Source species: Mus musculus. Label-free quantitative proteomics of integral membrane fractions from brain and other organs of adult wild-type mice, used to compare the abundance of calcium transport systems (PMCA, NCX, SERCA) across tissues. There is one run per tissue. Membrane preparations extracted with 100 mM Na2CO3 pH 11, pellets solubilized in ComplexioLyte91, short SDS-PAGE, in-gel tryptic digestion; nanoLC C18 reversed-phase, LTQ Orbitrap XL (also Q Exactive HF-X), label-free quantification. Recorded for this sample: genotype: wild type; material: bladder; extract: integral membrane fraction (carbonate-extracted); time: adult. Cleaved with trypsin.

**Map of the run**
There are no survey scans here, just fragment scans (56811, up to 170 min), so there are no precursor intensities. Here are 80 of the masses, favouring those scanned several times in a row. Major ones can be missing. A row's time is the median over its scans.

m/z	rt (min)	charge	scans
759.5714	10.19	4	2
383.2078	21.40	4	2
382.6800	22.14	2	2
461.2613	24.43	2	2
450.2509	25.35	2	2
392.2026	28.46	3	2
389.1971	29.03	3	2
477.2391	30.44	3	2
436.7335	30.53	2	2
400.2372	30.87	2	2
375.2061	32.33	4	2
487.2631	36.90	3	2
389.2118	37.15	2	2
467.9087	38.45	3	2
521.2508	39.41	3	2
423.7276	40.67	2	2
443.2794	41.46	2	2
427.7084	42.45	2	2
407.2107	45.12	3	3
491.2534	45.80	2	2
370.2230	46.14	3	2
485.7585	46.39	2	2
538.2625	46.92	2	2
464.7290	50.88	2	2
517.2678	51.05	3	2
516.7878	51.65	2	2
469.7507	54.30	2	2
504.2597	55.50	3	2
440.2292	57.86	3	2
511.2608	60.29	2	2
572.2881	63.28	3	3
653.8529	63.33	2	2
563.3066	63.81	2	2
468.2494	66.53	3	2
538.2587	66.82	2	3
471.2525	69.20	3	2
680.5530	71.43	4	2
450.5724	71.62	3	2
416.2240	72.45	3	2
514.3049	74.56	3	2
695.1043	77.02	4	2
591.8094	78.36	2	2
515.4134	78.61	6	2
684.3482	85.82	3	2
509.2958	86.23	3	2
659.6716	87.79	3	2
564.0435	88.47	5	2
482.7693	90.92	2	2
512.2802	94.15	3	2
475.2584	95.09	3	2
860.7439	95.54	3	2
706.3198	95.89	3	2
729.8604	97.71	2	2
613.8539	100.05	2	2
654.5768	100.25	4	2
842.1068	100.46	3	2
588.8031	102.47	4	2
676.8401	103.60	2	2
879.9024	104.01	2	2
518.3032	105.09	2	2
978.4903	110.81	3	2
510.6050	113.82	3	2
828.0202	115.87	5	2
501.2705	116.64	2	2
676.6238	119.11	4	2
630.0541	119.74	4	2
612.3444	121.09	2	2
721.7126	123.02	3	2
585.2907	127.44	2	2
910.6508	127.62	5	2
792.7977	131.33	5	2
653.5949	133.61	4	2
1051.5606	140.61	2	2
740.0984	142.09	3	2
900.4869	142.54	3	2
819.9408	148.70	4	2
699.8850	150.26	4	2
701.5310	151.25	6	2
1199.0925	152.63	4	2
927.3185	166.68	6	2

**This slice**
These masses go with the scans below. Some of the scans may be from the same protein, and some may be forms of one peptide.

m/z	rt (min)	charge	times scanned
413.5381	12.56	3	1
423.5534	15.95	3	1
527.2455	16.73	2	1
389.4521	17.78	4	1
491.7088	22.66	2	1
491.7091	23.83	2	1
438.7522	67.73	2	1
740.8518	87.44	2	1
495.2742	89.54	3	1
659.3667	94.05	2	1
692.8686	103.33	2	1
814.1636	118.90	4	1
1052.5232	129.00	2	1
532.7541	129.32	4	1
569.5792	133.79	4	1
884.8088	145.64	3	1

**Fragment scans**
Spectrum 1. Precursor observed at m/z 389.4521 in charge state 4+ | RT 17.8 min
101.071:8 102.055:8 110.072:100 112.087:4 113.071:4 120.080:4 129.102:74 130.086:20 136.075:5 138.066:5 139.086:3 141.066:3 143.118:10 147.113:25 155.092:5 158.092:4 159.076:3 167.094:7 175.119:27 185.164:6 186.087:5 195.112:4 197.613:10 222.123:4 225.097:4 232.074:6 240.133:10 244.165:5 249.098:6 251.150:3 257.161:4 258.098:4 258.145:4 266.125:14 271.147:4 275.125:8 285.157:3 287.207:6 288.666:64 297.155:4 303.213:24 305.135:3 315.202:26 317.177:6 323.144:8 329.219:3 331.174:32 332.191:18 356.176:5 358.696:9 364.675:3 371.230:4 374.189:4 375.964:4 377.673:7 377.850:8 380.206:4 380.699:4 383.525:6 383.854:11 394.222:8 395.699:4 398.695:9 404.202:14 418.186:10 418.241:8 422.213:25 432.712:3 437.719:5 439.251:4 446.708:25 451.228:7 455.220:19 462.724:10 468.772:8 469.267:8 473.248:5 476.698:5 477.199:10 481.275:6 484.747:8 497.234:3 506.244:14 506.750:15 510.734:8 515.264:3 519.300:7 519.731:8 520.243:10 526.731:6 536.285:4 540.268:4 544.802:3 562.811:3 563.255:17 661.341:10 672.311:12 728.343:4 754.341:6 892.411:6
Explained peaks:
110.072,Imm-H
175.119,y1
303.213,y2
462.724,b7++
398.695,b6++
469.267,b4-H2O
275.125,b2
418.241,y3
101.071,Imm-Q
138.066,b2++
473.248,y11+++
437.719,y7++
112.087,Imm-R-NH3
380.206,y6++
374.189,b3
158.092,y1-NH3
Ranking:
1) HHVLH(cam)DQNVDKR, probability 70%
Source protein: 2-oxoglutarate dehydrogenase complex component E1 (Ogdh, Q60597), if the peptide is right

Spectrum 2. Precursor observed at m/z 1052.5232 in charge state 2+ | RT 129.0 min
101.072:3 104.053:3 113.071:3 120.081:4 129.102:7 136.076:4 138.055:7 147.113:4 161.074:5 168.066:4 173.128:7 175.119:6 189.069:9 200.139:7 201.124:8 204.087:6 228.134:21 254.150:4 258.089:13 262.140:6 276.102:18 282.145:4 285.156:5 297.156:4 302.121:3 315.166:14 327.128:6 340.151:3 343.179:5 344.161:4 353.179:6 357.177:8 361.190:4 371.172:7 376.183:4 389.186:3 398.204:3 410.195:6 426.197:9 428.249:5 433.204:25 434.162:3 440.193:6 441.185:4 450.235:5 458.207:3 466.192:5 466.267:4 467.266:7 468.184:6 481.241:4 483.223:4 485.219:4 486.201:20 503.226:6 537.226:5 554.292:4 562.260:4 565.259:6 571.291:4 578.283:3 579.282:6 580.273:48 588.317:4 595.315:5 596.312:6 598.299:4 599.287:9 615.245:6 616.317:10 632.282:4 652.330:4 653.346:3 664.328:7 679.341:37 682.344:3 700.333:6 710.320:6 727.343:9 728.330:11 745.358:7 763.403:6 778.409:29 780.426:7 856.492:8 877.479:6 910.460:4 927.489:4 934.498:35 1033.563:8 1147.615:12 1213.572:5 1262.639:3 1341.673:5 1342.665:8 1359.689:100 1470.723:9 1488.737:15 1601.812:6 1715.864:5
Explained peaks:
1359.689,y13
580.273,y5
679.341,y6
934.498,y9
778.409,y7
433.204,y4
228.134,internal LN
486.201,b5-NH3
276.102,b3
1488.737,y14
315.166,internal SLN
258.089,b3-H2O
1147.615,y11
728.330,b7-NH3
616.317,b6
599.287,b6-NH3
1470.723,y14-H2O
727.343,b7-H2O
189.069,b2
426.197,internal PDNV
1342.665,y13-NH3
201.124,internal SL
1033.563,y10
357.177,internal NLE
371.172,b4-H2O
173.128,internal SL-CO
745.358,b7
200.139,internal LN-CO
129.102,y1-H2O
1601.812,y15
503.226,b5
262.140,y2
327.128,internal PDN
877.479,y8
428.249,internal SLNL
1715.864,y16
1341.673,y13-H2O
161.074,a2
598.299,b6-H2O
483.223,internal PDNVG
297.156,internal SLN-H2O
376.183,y3
147.113,y1
120.081,Imm-F
562.260,y5-H2O
588.317,a6
485.219,b5-H2O
361.190,a4
104.053,Imm-M
389.186,b4
1262.639,y12
Ranking:
1) GMSLNLEPDNVGVVVFGNDK, probability 99%
Source protein: ATP synthase F(1) complex subunit alpha, mitochondrial (Atp5f1a, Q03265)

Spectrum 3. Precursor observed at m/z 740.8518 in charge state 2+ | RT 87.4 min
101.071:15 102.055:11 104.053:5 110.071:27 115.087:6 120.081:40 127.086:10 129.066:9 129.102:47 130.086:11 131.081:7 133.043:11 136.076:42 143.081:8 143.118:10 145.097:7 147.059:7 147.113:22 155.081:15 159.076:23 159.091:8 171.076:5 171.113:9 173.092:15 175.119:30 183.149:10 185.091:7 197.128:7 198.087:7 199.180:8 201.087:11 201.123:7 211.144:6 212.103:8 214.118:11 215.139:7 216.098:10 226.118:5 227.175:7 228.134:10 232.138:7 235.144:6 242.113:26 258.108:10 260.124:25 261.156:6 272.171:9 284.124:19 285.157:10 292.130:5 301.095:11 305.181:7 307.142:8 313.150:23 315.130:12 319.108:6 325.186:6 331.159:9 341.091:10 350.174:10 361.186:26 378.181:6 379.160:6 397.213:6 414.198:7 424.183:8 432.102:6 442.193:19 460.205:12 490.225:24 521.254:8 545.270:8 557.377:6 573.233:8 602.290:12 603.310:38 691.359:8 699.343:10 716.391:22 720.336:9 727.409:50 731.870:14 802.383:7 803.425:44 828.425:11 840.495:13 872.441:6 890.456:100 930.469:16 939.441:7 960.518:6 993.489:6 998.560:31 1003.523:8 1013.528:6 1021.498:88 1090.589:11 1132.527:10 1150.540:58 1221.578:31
Explained peaks:
890.456,y7
1021.498,y8
1150.540,y9
803.425,y6
603.310,y4
1221.578,y10
175.119,y1
361.186,y2
242.113,b3-H2O
260.124,b3
490.225,y3
159.076,b2
313.150,b4-H2O
716.391,y5
442.193,b5-H2O
155.081,internal TA-H2O
173.092,internal TA
460.205,b5
602.290,y10-H2O++
102.055,Imm-E
201.087,internal AE
1132.527,y9-H2O
331.159,b4
573.233,b6-H2O
199.180,internal IL-CO
201.123,internal SI
145.097,internal TA-CO
227.175,internal IL
131.081,a2
872.441,y7-H2O
104.053,Imm-M
Ranking:
1) TGTAEMSSILEE(cam)R, probability 70%
Source protein: ATP synthase F(1) complex subunit alpha, mitochondrial (Atp5f1a, Q03265), if the peptide is right

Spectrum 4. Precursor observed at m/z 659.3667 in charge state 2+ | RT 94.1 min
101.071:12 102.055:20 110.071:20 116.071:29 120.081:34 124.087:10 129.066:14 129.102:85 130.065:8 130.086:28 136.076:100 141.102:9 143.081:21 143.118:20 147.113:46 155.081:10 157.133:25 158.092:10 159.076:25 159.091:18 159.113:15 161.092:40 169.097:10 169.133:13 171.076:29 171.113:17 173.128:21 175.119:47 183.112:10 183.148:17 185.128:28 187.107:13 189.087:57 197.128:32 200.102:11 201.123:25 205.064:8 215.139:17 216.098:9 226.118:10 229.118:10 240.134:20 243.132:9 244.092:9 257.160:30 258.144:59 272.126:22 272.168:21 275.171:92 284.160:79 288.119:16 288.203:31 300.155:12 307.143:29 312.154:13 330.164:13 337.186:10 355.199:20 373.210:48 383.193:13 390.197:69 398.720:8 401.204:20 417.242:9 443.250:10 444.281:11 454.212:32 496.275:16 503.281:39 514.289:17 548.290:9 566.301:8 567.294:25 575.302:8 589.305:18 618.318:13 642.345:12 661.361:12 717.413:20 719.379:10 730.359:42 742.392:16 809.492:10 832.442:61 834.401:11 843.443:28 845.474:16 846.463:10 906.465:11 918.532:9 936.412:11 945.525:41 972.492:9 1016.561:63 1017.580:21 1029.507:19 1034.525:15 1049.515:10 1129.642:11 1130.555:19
Explained peaks:
275.171,y2
129.102,y1-H2O
284.160,b3-H2O
390.197,y3
1016.561,y9
832.442,y7
258.144,y2-NH3
189.087,b2
373.210,b4
147.113,y1
945.525,y8
161.092,a2
503.281,y4
257.160,y2-H2O
171.076,b2-H2O
130.086,y1-NH3
401.204,internal AIDT
355.199,b4-H2O
717.413,y6
312.154,internal IDT-H2O
330.164,internal IDT
300.155,internal AID
101.071,Imm-Q
1129.642,y10
443.250,internal IDTI
Ranking:
1) TSIAIDTIIN(deam)QK, probability 99%
Source protein: ATP synthase F(1) complex subunit alpha, mitochondrial (Atp5f1a, Q03265)

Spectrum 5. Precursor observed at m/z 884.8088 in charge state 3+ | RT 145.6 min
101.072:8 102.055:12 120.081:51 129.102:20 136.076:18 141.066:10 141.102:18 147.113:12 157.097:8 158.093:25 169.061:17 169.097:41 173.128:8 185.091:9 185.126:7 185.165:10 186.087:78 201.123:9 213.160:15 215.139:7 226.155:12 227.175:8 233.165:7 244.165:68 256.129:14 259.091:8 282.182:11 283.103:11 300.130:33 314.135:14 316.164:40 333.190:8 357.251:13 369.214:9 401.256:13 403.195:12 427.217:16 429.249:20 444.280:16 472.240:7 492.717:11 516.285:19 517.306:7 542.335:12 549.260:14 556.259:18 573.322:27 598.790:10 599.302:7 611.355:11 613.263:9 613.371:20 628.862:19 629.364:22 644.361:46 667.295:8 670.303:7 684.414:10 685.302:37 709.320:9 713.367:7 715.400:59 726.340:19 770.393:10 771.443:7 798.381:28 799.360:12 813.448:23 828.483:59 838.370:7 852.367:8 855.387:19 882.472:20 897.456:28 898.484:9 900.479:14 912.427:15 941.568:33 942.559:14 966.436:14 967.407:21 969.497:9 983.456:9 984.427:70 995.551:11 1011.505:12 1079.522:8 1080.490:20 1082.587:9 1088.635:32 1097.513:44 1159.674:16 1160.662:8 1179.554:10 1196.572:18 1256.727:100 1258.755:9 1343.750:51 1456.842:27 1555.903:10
Explained peaks: none made
Ranking: unidentified

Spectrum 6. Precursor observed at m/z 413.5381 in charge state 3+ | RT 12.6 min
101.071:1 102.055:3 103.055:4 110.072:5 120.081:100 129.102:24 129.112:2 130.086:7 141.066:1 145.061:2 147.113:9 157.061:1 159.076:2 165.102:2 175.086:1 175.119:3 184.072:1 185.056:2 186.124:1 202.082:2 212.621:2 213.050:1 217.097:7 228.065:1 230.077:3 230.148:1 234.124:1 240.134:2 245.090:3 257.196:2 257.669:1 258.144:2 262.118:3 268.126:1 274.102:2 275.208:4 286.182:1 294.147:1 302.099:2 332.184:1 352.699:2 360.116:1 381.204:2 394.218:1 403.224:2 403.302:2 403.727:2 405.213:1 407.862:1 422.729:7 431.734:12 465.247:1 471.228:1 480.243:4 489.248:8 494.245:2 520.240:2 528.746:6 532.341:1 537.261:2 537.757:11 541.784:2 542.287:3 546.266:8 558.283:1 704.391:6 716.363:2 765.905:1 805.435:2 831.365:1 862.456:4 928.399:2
Explained peaks:
120.081,Imm-F
129.102,y1-H2O
431.734,y7++
537.757,y9-NH3++
147.113,y1
489.248,y8++
546.266,y9++
130.086,y1-NH3
422.729,y7-H2O++
704.391,y5
862.456,y7
275.208,y2
480.243,y8-H2O++
102.055,Imm-E
230.077,internal ND
262.118,b2
245.090,b2-NH3
403.727,y6++ isotope
403.224,y6++
537.261,y9-H2O++
257.196,y2-H2O
302.099,internal D(cam)E
352.699,y5++
202.082,internal ND-CO
240.134,internal EK-H2O
805.435,y6
274.102,internal TD(cam)
403.302,y3
159.076,internal GT
258.144,internal EK
407.862,precursor-NH3+++
234.124,a2
532.341,y4
230.148,internal EK-CO
394.218,y6-H2O++
558.283,internal D(cam)EKK
141.066,internal GT-H2O
257.669,y4-H2O++
360.116,b3-NH3
Ranking:
1) FNDGTD(cam)EKKK, probability 85%
2) FNDGTDE(cam)KKK, probability 5%
Source protein: ATP synthase F(1) complex subunit alpha, mitochondrial (Atp5f1a, Q03265)

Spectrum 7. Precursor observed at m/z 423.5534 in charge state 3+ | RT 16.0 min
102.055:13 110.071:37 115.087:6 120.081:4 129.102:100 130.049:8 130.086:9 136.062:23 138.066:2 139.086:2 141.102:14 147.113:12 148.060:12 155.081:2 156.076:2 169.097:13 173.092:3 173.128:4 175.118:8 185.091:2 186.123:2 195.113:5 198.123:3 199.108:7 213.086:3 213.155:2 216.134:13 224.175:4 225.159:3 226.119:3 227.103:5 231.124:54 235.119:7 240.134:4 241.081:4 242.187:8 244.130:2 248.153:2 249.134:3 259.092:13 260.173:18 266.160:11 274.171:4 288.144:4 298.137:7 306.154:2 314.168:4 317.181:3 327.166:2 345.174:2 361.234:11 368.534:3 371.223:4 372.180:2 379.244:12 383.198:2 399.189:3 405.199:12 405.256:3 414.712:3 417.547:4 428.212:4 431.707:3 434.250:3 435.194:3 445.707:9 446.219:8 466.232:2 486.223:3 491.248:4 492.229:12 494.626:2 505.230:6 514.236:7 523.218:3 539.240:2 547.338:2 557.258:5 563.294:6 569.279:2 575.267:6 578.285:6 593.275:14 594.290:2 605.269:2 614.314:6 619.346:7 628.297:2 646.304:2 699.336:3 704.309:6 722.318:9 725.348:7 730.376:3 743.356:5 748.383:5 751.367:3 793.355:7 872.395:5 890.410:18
Explained peaks:
110.071,Imm-H
890.410,y8
593.275,y5
259.092,y2-H2O
102.055,Imm-E
492.229,y4
148.060,y1
405.199,y3
379.244,b3
361.234,b3-H2O
445.707,y8++
722.318,y6
242.187,b2
130.049,y1-H2O
298.137,internal PAE
793.355,y7
514.236,y9++
505.230,y9-H2O++
578.285,y10++
704.309,y6-H2O
614.314,internal PAETSK
575.267,y5-H2O
872.395,y8-H2O
274.171,b5++
417.547,precursor-H2O+++
224.175,b2-H2O
434.250,internal KHPA
399.189,internal PAET
225.159,b2-NH3
317.181,internal TSK
306.154,internal HPA
327.166,internal SKE-H2O
345.174,internal SKE
569.279,y10-H2O++
547.338,b5
Ranking:
1) LKHPAETSKEE, probability 99%
Source protein: Major facilitator superfamily domain-containing protein 10 (Mfsd10, Q9D2V8)

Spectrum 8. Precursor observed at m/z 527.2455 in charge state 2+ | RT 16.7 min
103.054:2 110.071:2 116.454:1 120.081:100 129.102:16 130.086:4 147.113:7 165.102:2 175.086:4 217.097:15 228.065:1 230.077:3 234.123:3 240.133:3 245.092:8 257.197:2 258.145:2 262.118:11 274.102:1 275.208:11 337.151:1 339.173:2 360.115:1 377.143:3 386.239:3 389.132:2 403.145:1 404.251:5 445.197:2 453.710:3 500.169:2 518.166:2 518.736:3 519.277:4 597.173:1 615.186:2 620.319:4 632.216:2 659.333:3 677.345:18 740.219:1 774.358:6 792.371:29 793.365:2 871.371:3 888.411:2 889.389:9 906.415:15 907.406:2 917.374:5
Compared with scan 6, the neutral mass is about 185.12 Da lighter. The peaks in common include scan 6's b2, y1 and y2. Shifted by that mass, divided by the ion's charge: scan 6's y5 to 519.277 (y4 here), y6 to 620.319 (y5 here), y7 to 677.345 (y6 here), y7++ to 339.173 (y6++ here), y9++ to 453.710 (y8++ here).
Explained peaks:
120.081,Imm-F
792.371,y7
677.345,y6
129.102,y1-H2O
906.415,y8
275.208,y2
262.118,b2
889.389,y8-NH3
245.092,b2-NH3
147.113,y1
774.358,y7-H2O
404.251,y3
130.086,y1-NH3
620.319,y5
519.277,y4
234.123,a2
453.710,y8++
386.239,y3-H2O
518.736,precursor-NH3++
659.333,y6-H2O
240.133,internal EK-H2O
230.077,internal ND
377.143,b3
888.411,y8-H2O
258.145,internal EK
257.197,y2-H2O
339.173,y6++
389.132,internal DGTD
274.102,internal DGT
403.145,internal GTDE
360.115,b3-NH3
Ranking:
1) FNDGTDEKK, probability 99%
Source protein: ATP synthase F(1) complex subunit alpha, mitochondrial (Atp5f1a, Q03265)

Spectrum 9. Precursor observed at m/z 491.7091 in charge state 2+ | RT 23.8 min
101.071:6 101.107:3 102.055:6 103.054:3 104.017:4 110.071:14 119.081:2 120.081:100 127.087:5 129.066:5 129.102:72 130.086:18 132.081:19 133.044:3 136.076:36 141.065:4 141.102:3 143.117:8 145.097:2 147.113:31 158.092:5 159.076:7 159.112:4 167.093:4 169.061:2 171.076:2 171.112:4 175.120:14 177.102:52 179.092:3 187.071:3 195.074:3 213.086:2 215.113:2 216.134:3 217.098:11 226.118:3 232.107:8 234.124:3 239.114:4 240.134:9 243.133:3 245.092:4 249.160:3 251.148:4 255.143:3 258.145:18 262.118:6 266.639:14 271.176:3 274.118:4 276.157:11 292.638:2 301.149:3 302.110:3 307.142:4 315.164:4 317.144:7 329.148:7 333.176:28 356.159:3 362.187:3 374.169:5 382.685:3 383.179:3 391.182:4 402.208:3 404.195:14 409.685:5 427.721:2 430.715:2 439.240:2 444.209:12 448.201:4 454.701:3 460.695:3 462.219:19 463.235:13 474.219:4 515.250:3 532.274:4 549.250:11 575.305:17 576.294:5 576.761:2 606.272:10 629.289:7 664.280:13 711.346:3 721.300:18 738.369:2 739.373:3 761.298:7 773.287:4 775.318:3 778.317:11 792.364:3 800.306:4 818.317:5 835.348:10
Relative to scan 8, this peptide measures about 71.07 Da lighter. Recurring here: scan 8's b2 and y1. Shifted by that mass: scan 8's y3 to 333.176 (y2 here), y4 to 448.201 (y3 here), y5 to 549.250 (y4 here), y6 to 606.272 (y5 here), y7 to 721.300 (y6 here).
Explained peaks:
120.081,Imm-F
129.102,y1-H2O
147.113,y1
333.176,y2
130.086,y1-NH3
721.300,y6
549.250,y4
606.272,y5
835.348,y7
262.118,b2
818.317,y7-NH3
448.201,y3
315.164,y2-H2O
245.092,b2-NH3
234.124,a2
101.107,Imm-K
Ranking:
1) FNDGTDE(cam)K, probability 60%
2) FNDGTD(cam)EK, probability 15%
Source protein: ATP synthase F(1) complex subunit alpha, mitochondrial (Atp5f1a, Q03265), if the peptide is right

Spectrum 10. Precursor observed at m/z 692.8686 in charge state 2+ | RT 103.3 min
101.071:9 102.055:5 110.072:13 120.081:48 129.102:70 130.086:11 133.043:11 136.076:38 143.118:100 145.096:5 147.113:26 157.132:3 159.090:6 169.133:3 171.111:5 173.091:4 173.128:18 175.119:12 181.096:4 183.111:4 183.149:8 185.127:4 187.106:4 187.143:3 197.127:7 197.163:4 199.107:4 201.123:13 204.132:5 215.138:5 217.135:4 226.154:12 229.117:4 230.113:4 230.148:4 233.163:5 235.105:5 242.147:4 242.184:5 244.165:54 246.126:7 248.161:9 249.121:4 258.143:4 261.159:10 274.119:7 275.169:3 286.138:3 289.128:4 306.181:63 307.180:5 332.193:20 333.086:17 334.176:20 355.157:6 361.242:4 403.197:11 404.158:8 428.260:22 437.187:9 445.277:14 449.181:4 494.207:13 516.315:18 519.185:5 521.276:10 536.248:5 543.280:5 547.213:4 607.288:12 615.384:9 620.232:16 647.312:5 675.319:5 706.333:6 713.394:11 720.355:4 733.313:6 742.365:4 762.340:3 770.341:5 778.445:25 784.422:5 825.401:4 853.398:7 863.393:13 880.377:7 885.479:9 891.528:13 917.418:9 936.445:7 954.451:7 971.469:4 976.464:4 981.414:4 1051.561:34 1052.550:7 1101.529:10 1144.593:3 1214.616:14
Explained peaks:
143.118,a1
129.102,y1-H2O
306.181,a2
136.076,Imm-Y
1051.561,y9
147.113,y1
778.445,y7
334.176,b2
332.193,y3
516.315,y5
1214.616,y10
445.277,y4
891.528,y8
494.207,b3
607.288,b4
130.086,y1-NH3
133.043,Imm-C(cam)
437.187,internal YC(cam)I
101.071,Imm-Q
615.384,y6
171.111,b1
258.143,y2-NH3
275.169,y2
Ranking:
1) (cam)-LYC(cam)IYVAIGQK, probability 90%
Source protein: ATP synthase F(1) complex subunit alpha, mitochondrial (Atp5f1a, Q03265)

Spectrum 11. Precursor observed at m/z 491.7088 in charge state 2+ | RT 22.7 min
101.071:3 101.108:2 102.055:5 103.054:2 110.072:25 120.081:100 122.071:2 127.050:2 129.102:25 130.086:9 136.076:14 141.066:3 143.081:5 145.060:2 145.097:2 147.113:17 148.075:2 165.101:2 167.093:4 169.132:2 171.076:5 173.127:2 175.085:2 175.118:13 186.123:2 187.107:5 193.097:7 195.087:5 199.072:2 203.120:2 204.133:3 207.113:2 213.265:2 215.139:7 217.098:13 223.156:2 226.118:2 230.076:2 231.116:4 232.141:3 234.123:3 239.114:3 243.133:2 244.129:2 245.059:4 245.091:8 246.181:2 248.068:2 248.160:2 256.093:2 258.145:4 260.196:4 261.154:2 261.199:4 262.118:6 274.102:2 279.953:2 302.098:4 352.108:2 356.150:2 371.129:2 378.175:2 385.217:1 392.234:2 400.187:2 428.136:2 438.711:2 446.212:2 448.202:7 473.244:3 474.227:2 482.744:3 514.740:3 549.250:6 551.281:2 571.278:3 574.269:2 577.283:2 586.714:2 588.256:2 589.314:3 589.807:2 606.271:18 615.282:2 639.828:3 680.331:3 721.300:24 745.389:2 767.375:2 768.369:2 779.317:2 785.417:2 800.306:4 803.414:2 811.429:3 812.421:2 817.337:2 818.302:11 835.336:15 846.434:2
Relative to scan 8, the neutral mass is about 71.07 Da lighter. Recurring here: that scan's b2 and y1. Moved by the same mass: scan 8's y4 to 448.202 (y3 here), y5 to 549.250 (y4 here), y6 to 606.271 (y5 here), y7 to 721.300 (y6 here), y8 to 835.336 (y7 here).
Explained peaks:
120.081,Imm-F
129.102,y1-H2O
721.300,y6
606.271,y5
147.113,y1
835.336,y7
130.086,y1-NH3
245.091,b2-NH3
448.202,y3
549.250,y4
262.118,b2
102.055,Imm-E
302.098,internal D(cam)E
258.145,y2-H2O
234.123,a2
274.102,internal TD(cam)
256.093,internal TD(cam)-H2O
588.256,y5-H2O
817.337,y7-H2O
230.076,internal ND
101.108,Imm-K
Ranking:
1) FNDGTD(cam)EK, probability 70%
Source protein: ATP synthase F(1) complex subunit alpha, mitochondrial (Atp5f1a, Q03265), if the peptide is right

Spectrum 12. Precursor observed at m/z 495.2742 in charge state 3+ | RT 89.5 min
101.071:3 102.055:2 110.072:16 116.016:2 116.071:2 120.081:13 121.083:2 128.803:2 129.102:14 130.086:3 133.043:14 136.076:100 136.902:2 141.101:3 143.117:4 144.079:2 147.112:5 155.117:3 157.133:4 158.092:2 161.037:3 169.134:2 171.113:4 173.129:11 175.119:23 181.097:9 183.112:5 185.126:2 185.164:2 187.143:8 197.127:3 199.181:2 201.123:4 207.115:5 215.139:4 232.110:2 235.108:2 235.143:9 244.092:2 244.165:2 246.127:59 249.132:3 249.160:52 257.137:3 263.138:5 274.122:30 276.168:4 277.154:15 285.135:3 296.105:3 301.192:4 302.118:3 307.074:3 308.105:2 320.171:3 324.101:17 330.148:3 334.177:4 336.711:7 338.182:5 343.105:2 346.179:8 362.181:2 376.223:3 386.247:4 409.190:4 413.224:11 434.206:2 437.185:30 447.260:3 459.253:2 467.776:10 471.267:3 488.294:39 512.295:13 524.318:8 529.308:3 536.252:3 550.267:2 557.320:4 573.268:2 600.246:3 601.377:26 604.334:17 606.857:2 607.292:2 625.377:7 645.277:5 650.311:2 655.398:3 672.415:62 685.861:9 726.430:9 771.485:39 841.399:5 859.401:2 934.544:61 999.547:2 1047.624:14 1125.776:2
Explained peaks:
136.076,Imm-Y
672.415,y6
934.544,y8
246.127,internal C(cam)I-CO
249.160,a2
488.294,y4
771.485,y7
437.185,b3
274.122,internal C(cam)I
601.377,y5
175.119,y1
604.334,y10++
324.101,internal YC(cam)
277.154,b2
133.043,Imm-C(cam)
1047.624,y9
467.776,y8++
235.143,internal YV-CO
685.861,y11++
524.318,y9++
336.711,y6++
263.138,internal YV
334.177,internal YVA
157.133,internal AI-CO
143.117,internal VA-CO
386.247,y7++
171.113,internal VA
409.190,a3
301.192,y5++
376.223,internal IYV
471.267,y4-NH3
536.252,internal C(cam)IYV
447.260,internal IYVA
296.105,internal YC(cam)-CO
101.071,Imm-Q
600.246,internal YC(cam)IY
158.092,y1-NH3
550.267,b4
185.126,internal AI
Ranking:
1) LYC(cam)IYVAIGQKR, probability 99%
Source protein: ATP synthase F(1) complex subunit alpha, mitochondrial (Atp5f1a, Q03265)

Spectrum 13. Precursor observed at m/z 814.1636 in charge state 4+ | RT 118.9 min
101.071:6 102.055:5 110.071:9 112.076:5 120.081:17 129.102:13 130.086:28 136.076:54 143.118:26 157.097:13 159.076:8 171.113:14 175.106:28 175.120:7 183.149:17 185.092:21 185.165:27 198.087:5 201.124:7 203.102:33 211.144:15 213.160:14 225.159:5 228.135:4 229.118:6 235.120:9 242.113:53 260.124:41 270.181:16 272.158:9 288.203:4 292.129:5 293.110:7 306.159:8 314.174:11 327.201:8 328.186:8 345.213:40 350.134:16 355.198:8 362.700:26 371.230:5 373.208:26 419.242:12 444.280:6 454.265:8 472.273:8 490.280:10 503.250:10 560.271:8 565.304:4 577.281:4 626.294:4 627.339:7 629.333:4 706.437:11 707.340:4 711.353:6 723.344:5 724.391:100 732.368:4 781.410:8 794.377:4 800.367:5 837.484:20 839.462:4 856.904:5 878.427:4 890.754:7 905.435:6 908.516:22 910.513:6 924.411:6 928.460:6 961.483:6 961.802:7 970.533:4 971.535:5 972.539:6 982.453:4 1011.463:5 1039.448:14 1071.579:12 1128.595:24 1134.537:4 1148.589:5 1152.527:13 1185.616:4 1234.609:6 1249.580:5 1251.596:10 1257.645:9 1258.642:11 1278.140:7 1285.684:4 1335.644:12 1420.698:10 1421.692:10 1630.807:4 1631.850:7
Explained peaks: none made
Ranking: no reliable match

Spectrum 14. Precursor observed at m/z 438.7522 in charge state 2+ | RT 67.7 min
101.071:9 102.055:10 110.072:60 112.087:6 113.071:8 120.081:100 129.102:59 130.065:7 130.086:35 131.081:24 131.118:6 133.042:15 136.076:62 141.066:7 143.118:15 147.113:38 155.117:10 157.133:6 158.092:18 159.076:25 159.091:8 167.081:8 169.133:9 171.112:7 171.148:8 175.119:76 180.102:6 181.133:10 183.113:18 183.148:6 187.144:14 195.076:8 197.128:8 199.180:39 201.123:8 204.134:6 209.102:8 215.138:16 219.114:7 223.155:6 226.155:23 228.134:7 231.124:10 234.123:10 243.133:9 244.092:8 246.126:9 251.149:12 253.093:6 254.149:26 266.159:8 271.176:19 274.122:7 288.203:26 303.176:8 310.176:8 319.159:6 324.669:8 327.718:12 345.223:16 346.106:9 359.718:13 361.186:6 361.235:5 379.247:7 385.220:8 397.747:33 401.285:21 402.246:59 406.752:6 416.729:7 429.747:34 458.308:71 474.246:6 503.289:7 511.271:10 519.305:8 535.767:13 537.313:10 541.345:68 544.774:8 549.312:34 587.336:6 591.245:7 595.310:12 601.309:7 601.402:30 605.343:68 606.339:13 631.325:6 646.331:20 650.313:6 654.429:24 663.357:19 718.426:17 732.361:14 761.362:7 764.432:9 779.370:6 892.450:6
Explained peaks:
175.119,y1
458.308,y4
541.345,y5-CH4SO
605.343,y5
429.747,precursor-H2O++
288.203,y2
254.149,b3-H2O
159.076,b2
654.429,y6-CH4SO
131.081,a2
401.285,y3
271.176,y2-NH3
158.092,y1-NH3
718.426,y6
359.718,y6++
327.718,y6-CH4SO++
303.176,y5++
141.066,b2-H2O
406.752,precursor-CH4SO++
112.087,Imm-R-NH3
Ranking:
1) GTIM(ox)GILR, probability 99%
Source protein: Major facilitator superfamily domain-containing protein 10 (Mfsd10, Q9D2V8)

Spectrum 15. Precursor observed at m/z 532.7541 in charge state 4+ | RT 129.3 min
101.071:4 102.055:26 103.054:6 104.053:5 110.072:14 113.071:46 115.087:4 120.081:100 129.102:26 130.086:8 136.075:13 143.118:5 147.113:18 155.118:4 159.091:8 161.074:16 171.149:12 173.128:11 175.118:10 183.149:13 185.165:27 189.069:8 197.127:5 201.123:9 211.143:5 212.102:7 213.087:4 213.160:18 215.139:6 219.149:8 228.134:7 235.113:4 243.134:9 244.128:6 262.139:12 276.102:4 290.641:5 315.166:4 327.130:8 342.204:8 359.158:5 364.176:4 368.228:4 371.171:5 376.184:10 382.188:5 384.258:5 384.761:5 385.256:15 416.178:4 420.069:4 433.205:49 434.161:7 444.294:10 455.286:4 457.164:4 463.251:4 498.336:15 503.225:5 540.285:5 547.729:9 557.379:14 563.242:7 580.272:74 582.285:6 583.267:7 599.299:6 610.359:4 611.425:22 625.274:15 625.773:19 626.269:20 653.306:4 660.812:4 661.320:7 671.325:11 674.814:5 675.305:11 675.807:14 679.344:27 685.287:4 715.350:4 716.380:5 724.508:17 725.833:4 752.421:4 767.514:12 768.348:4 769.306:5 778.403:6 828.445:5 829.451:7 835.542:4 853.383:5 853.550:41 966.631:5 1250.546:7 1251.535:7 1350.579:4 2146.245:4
Relative to scan 2, the neutral mass is about 23.96 Da heavier. The peaks in common include scan 2's b5, y1, y2, y3, y4, y5, y6 and y7. Shifted by that mass: scan 2's b7 to 769.306.
Explained peaks:
120.081,Imm-F
580.272,y5
433.205,y4
679.344,y6
129.102,y1-H2O
147.113,y1
161.074,a2
262.139,y2
376.184,y3
189.069,b2
130.086,y1-NH3
327.130,internal PDN
563.242,y5-NH3
661.320,y6-H2O
1251.535,b12
582.285,internal PDNVGV
778.403,y7
244.128,y2-H2O
359.158,y3-NH3
290.641,y5++
769.306,b7
104.053,Imm-M
371.171,b4-H2O
503.225,b5
315.166,internal SLN
1350.579,b13
276.102,b3
416.178,y4-NH3
Ranking:
1) GMSLNLEPDNVGVVVFGNDK plus an aluminium ion in place of three protons (+23.958 Da), site not determined, probability 90%
Source protein: ATP synthase F(1) complex subunit alpha, mitochondrial (Atp5f1a, Q03265)

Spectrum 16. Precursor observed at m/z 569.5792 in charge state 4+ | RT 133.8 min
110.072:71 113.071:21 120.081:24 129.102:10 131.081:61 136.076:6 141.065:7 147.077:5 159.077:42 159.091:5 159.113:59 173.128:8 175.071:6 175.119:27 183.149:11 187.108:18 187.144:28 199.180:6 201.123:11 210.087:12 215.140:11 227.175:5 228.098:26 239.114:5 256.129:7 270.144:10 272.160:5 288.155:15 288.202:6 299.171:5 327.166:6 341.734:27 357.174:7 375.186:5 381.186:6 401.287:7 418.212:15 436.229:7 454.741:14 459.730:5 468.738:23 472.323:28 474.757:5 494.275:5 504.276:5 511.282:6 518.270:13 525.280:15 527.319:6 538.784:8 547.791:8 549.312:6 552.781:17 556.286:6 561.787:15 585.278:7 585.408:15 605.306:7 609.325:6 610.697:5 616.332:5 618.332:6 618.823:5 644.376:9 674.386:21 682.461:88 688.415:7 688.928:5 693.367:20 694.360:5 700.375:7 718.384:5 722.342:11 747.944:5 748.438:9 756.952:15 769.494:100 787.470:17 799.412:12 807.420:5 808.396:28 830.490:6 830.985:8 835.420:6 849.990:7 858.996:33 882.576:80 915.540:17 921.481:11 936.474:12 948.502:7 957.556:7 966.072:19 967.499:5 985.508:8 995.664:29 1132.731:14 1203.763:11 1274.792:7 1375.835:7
Explained peaks:
769.494,y7
682.461,y6
882.576,y8
110.072,Imm-H
131.081,a2
159.113,internal SV-CO
159.077,b2
858.996,y16++
995.664,y9
472.323,y4
187.144,internal TL-CO
175.119,y1
341.734,y6++
228.098,b3-H2O
120.081,Imm-F
966.072,y18++
187.108,internal SV
915.540,y17++
585.408,y5
756.952,y14++
288.155,internal SVT
1132.731,y10
1203.763,y11
201.123,internal VT
215.140,internal TL
270.144,internal SVT-H2O
748.438,y14-NH3++
644.376,y18+++
173.128,internal VT-CO
830.985,y15++ isotope
1274.792,y12
401.287,y3
1375.835,y13
688.415,y13++
957.556,y18-NH3++
849.990,y16-H2O++
141.065,b2-H2O
288.202,y2
175.071,internal SS
199.180,internal LL-CO
830.490,y15++
327.166,b4-H2O
381.186,internal HTAA
616.332,b7
227.175,internal LL
610.697,y17+++
147.077,internal SS-CO
375.186,internal SSVT
272.160,internal TLG
239.114,internal HT
747.944,y14-H2O++
Ranking:
1) ASSVTLGFHTAAHLLSPLALLR, probability 99%
Source protein: Major facilitator superfamily domain-containing protein 10 (Mfsd10, Q9D2V8)

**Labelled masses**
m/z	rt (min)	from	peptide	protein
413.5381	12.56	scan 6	FNDGTD(cam)EKKK (site uncertain)	Atp5f1a
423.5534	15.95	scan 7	LKHPAETSKEE	Mfsd10
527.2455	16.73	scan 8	FNDGTDEKK	Atp5f1a
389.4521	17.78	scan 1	HHVLH(cam)DQNVDKR (uncertain)	Ogdh, if the peptide is right
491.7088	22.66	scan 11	FNDGTD(cam)EK (uncertain)	Atp5f1a, if the peptide is right
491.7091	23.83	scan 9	FNDGTDE(cam)K (uncertain)	Atp5f1a, if the peptide is right
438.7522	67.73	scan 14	GTIM(ox)GILR	Mfsd10
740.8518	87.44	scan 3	TGTAEMSSILEE(cam)R (uncertain)	Atp5f1a, if the peptide is right
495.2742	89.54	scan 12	LYC(cam)IYVAIGQKR	Atp5f1a
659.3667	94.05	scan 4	TSIAIDTIIN(deam)QK	Atp5f1a
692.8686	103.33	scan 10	(cam)-LYC(cam)IYVAIGQK	Atp5f1a
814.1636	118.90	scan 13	unknown	-
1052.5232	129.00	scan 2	GMSLNLEPDNVGVVVFGNDK	Atp5f1a
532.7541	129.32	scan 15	GMSLNLEPDNVGVVVFGNDK, carrying an aluminium ion in place of three protons (+23.958 Da) at an undetermined site	Atp5f1a
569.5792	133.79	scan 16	ASSVTLGFHTAAHLLSPLALLR	Mfsd10
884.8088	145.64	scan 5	unknown	-

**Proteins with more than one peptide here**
- Scans 2, 4, 6, 8, 10, 12 and 15: 6 peptides of ATP synthase F(1) complex subunit alpha, mitochondrial (Atp5f1a, Q03265). These scans cover residues 104-123, 219-230 and 232-253 of its 553 residues. Scans 3, 9 and 11 may belong here too.
- Scans 7, 14 and 16: 3 peptides of Major facilitator superfamily domain-containing protein 10 (Mfsd10, Q9D2V8). These scans cover residues 233-254, 395-402 and 446-456 of its 456 residues.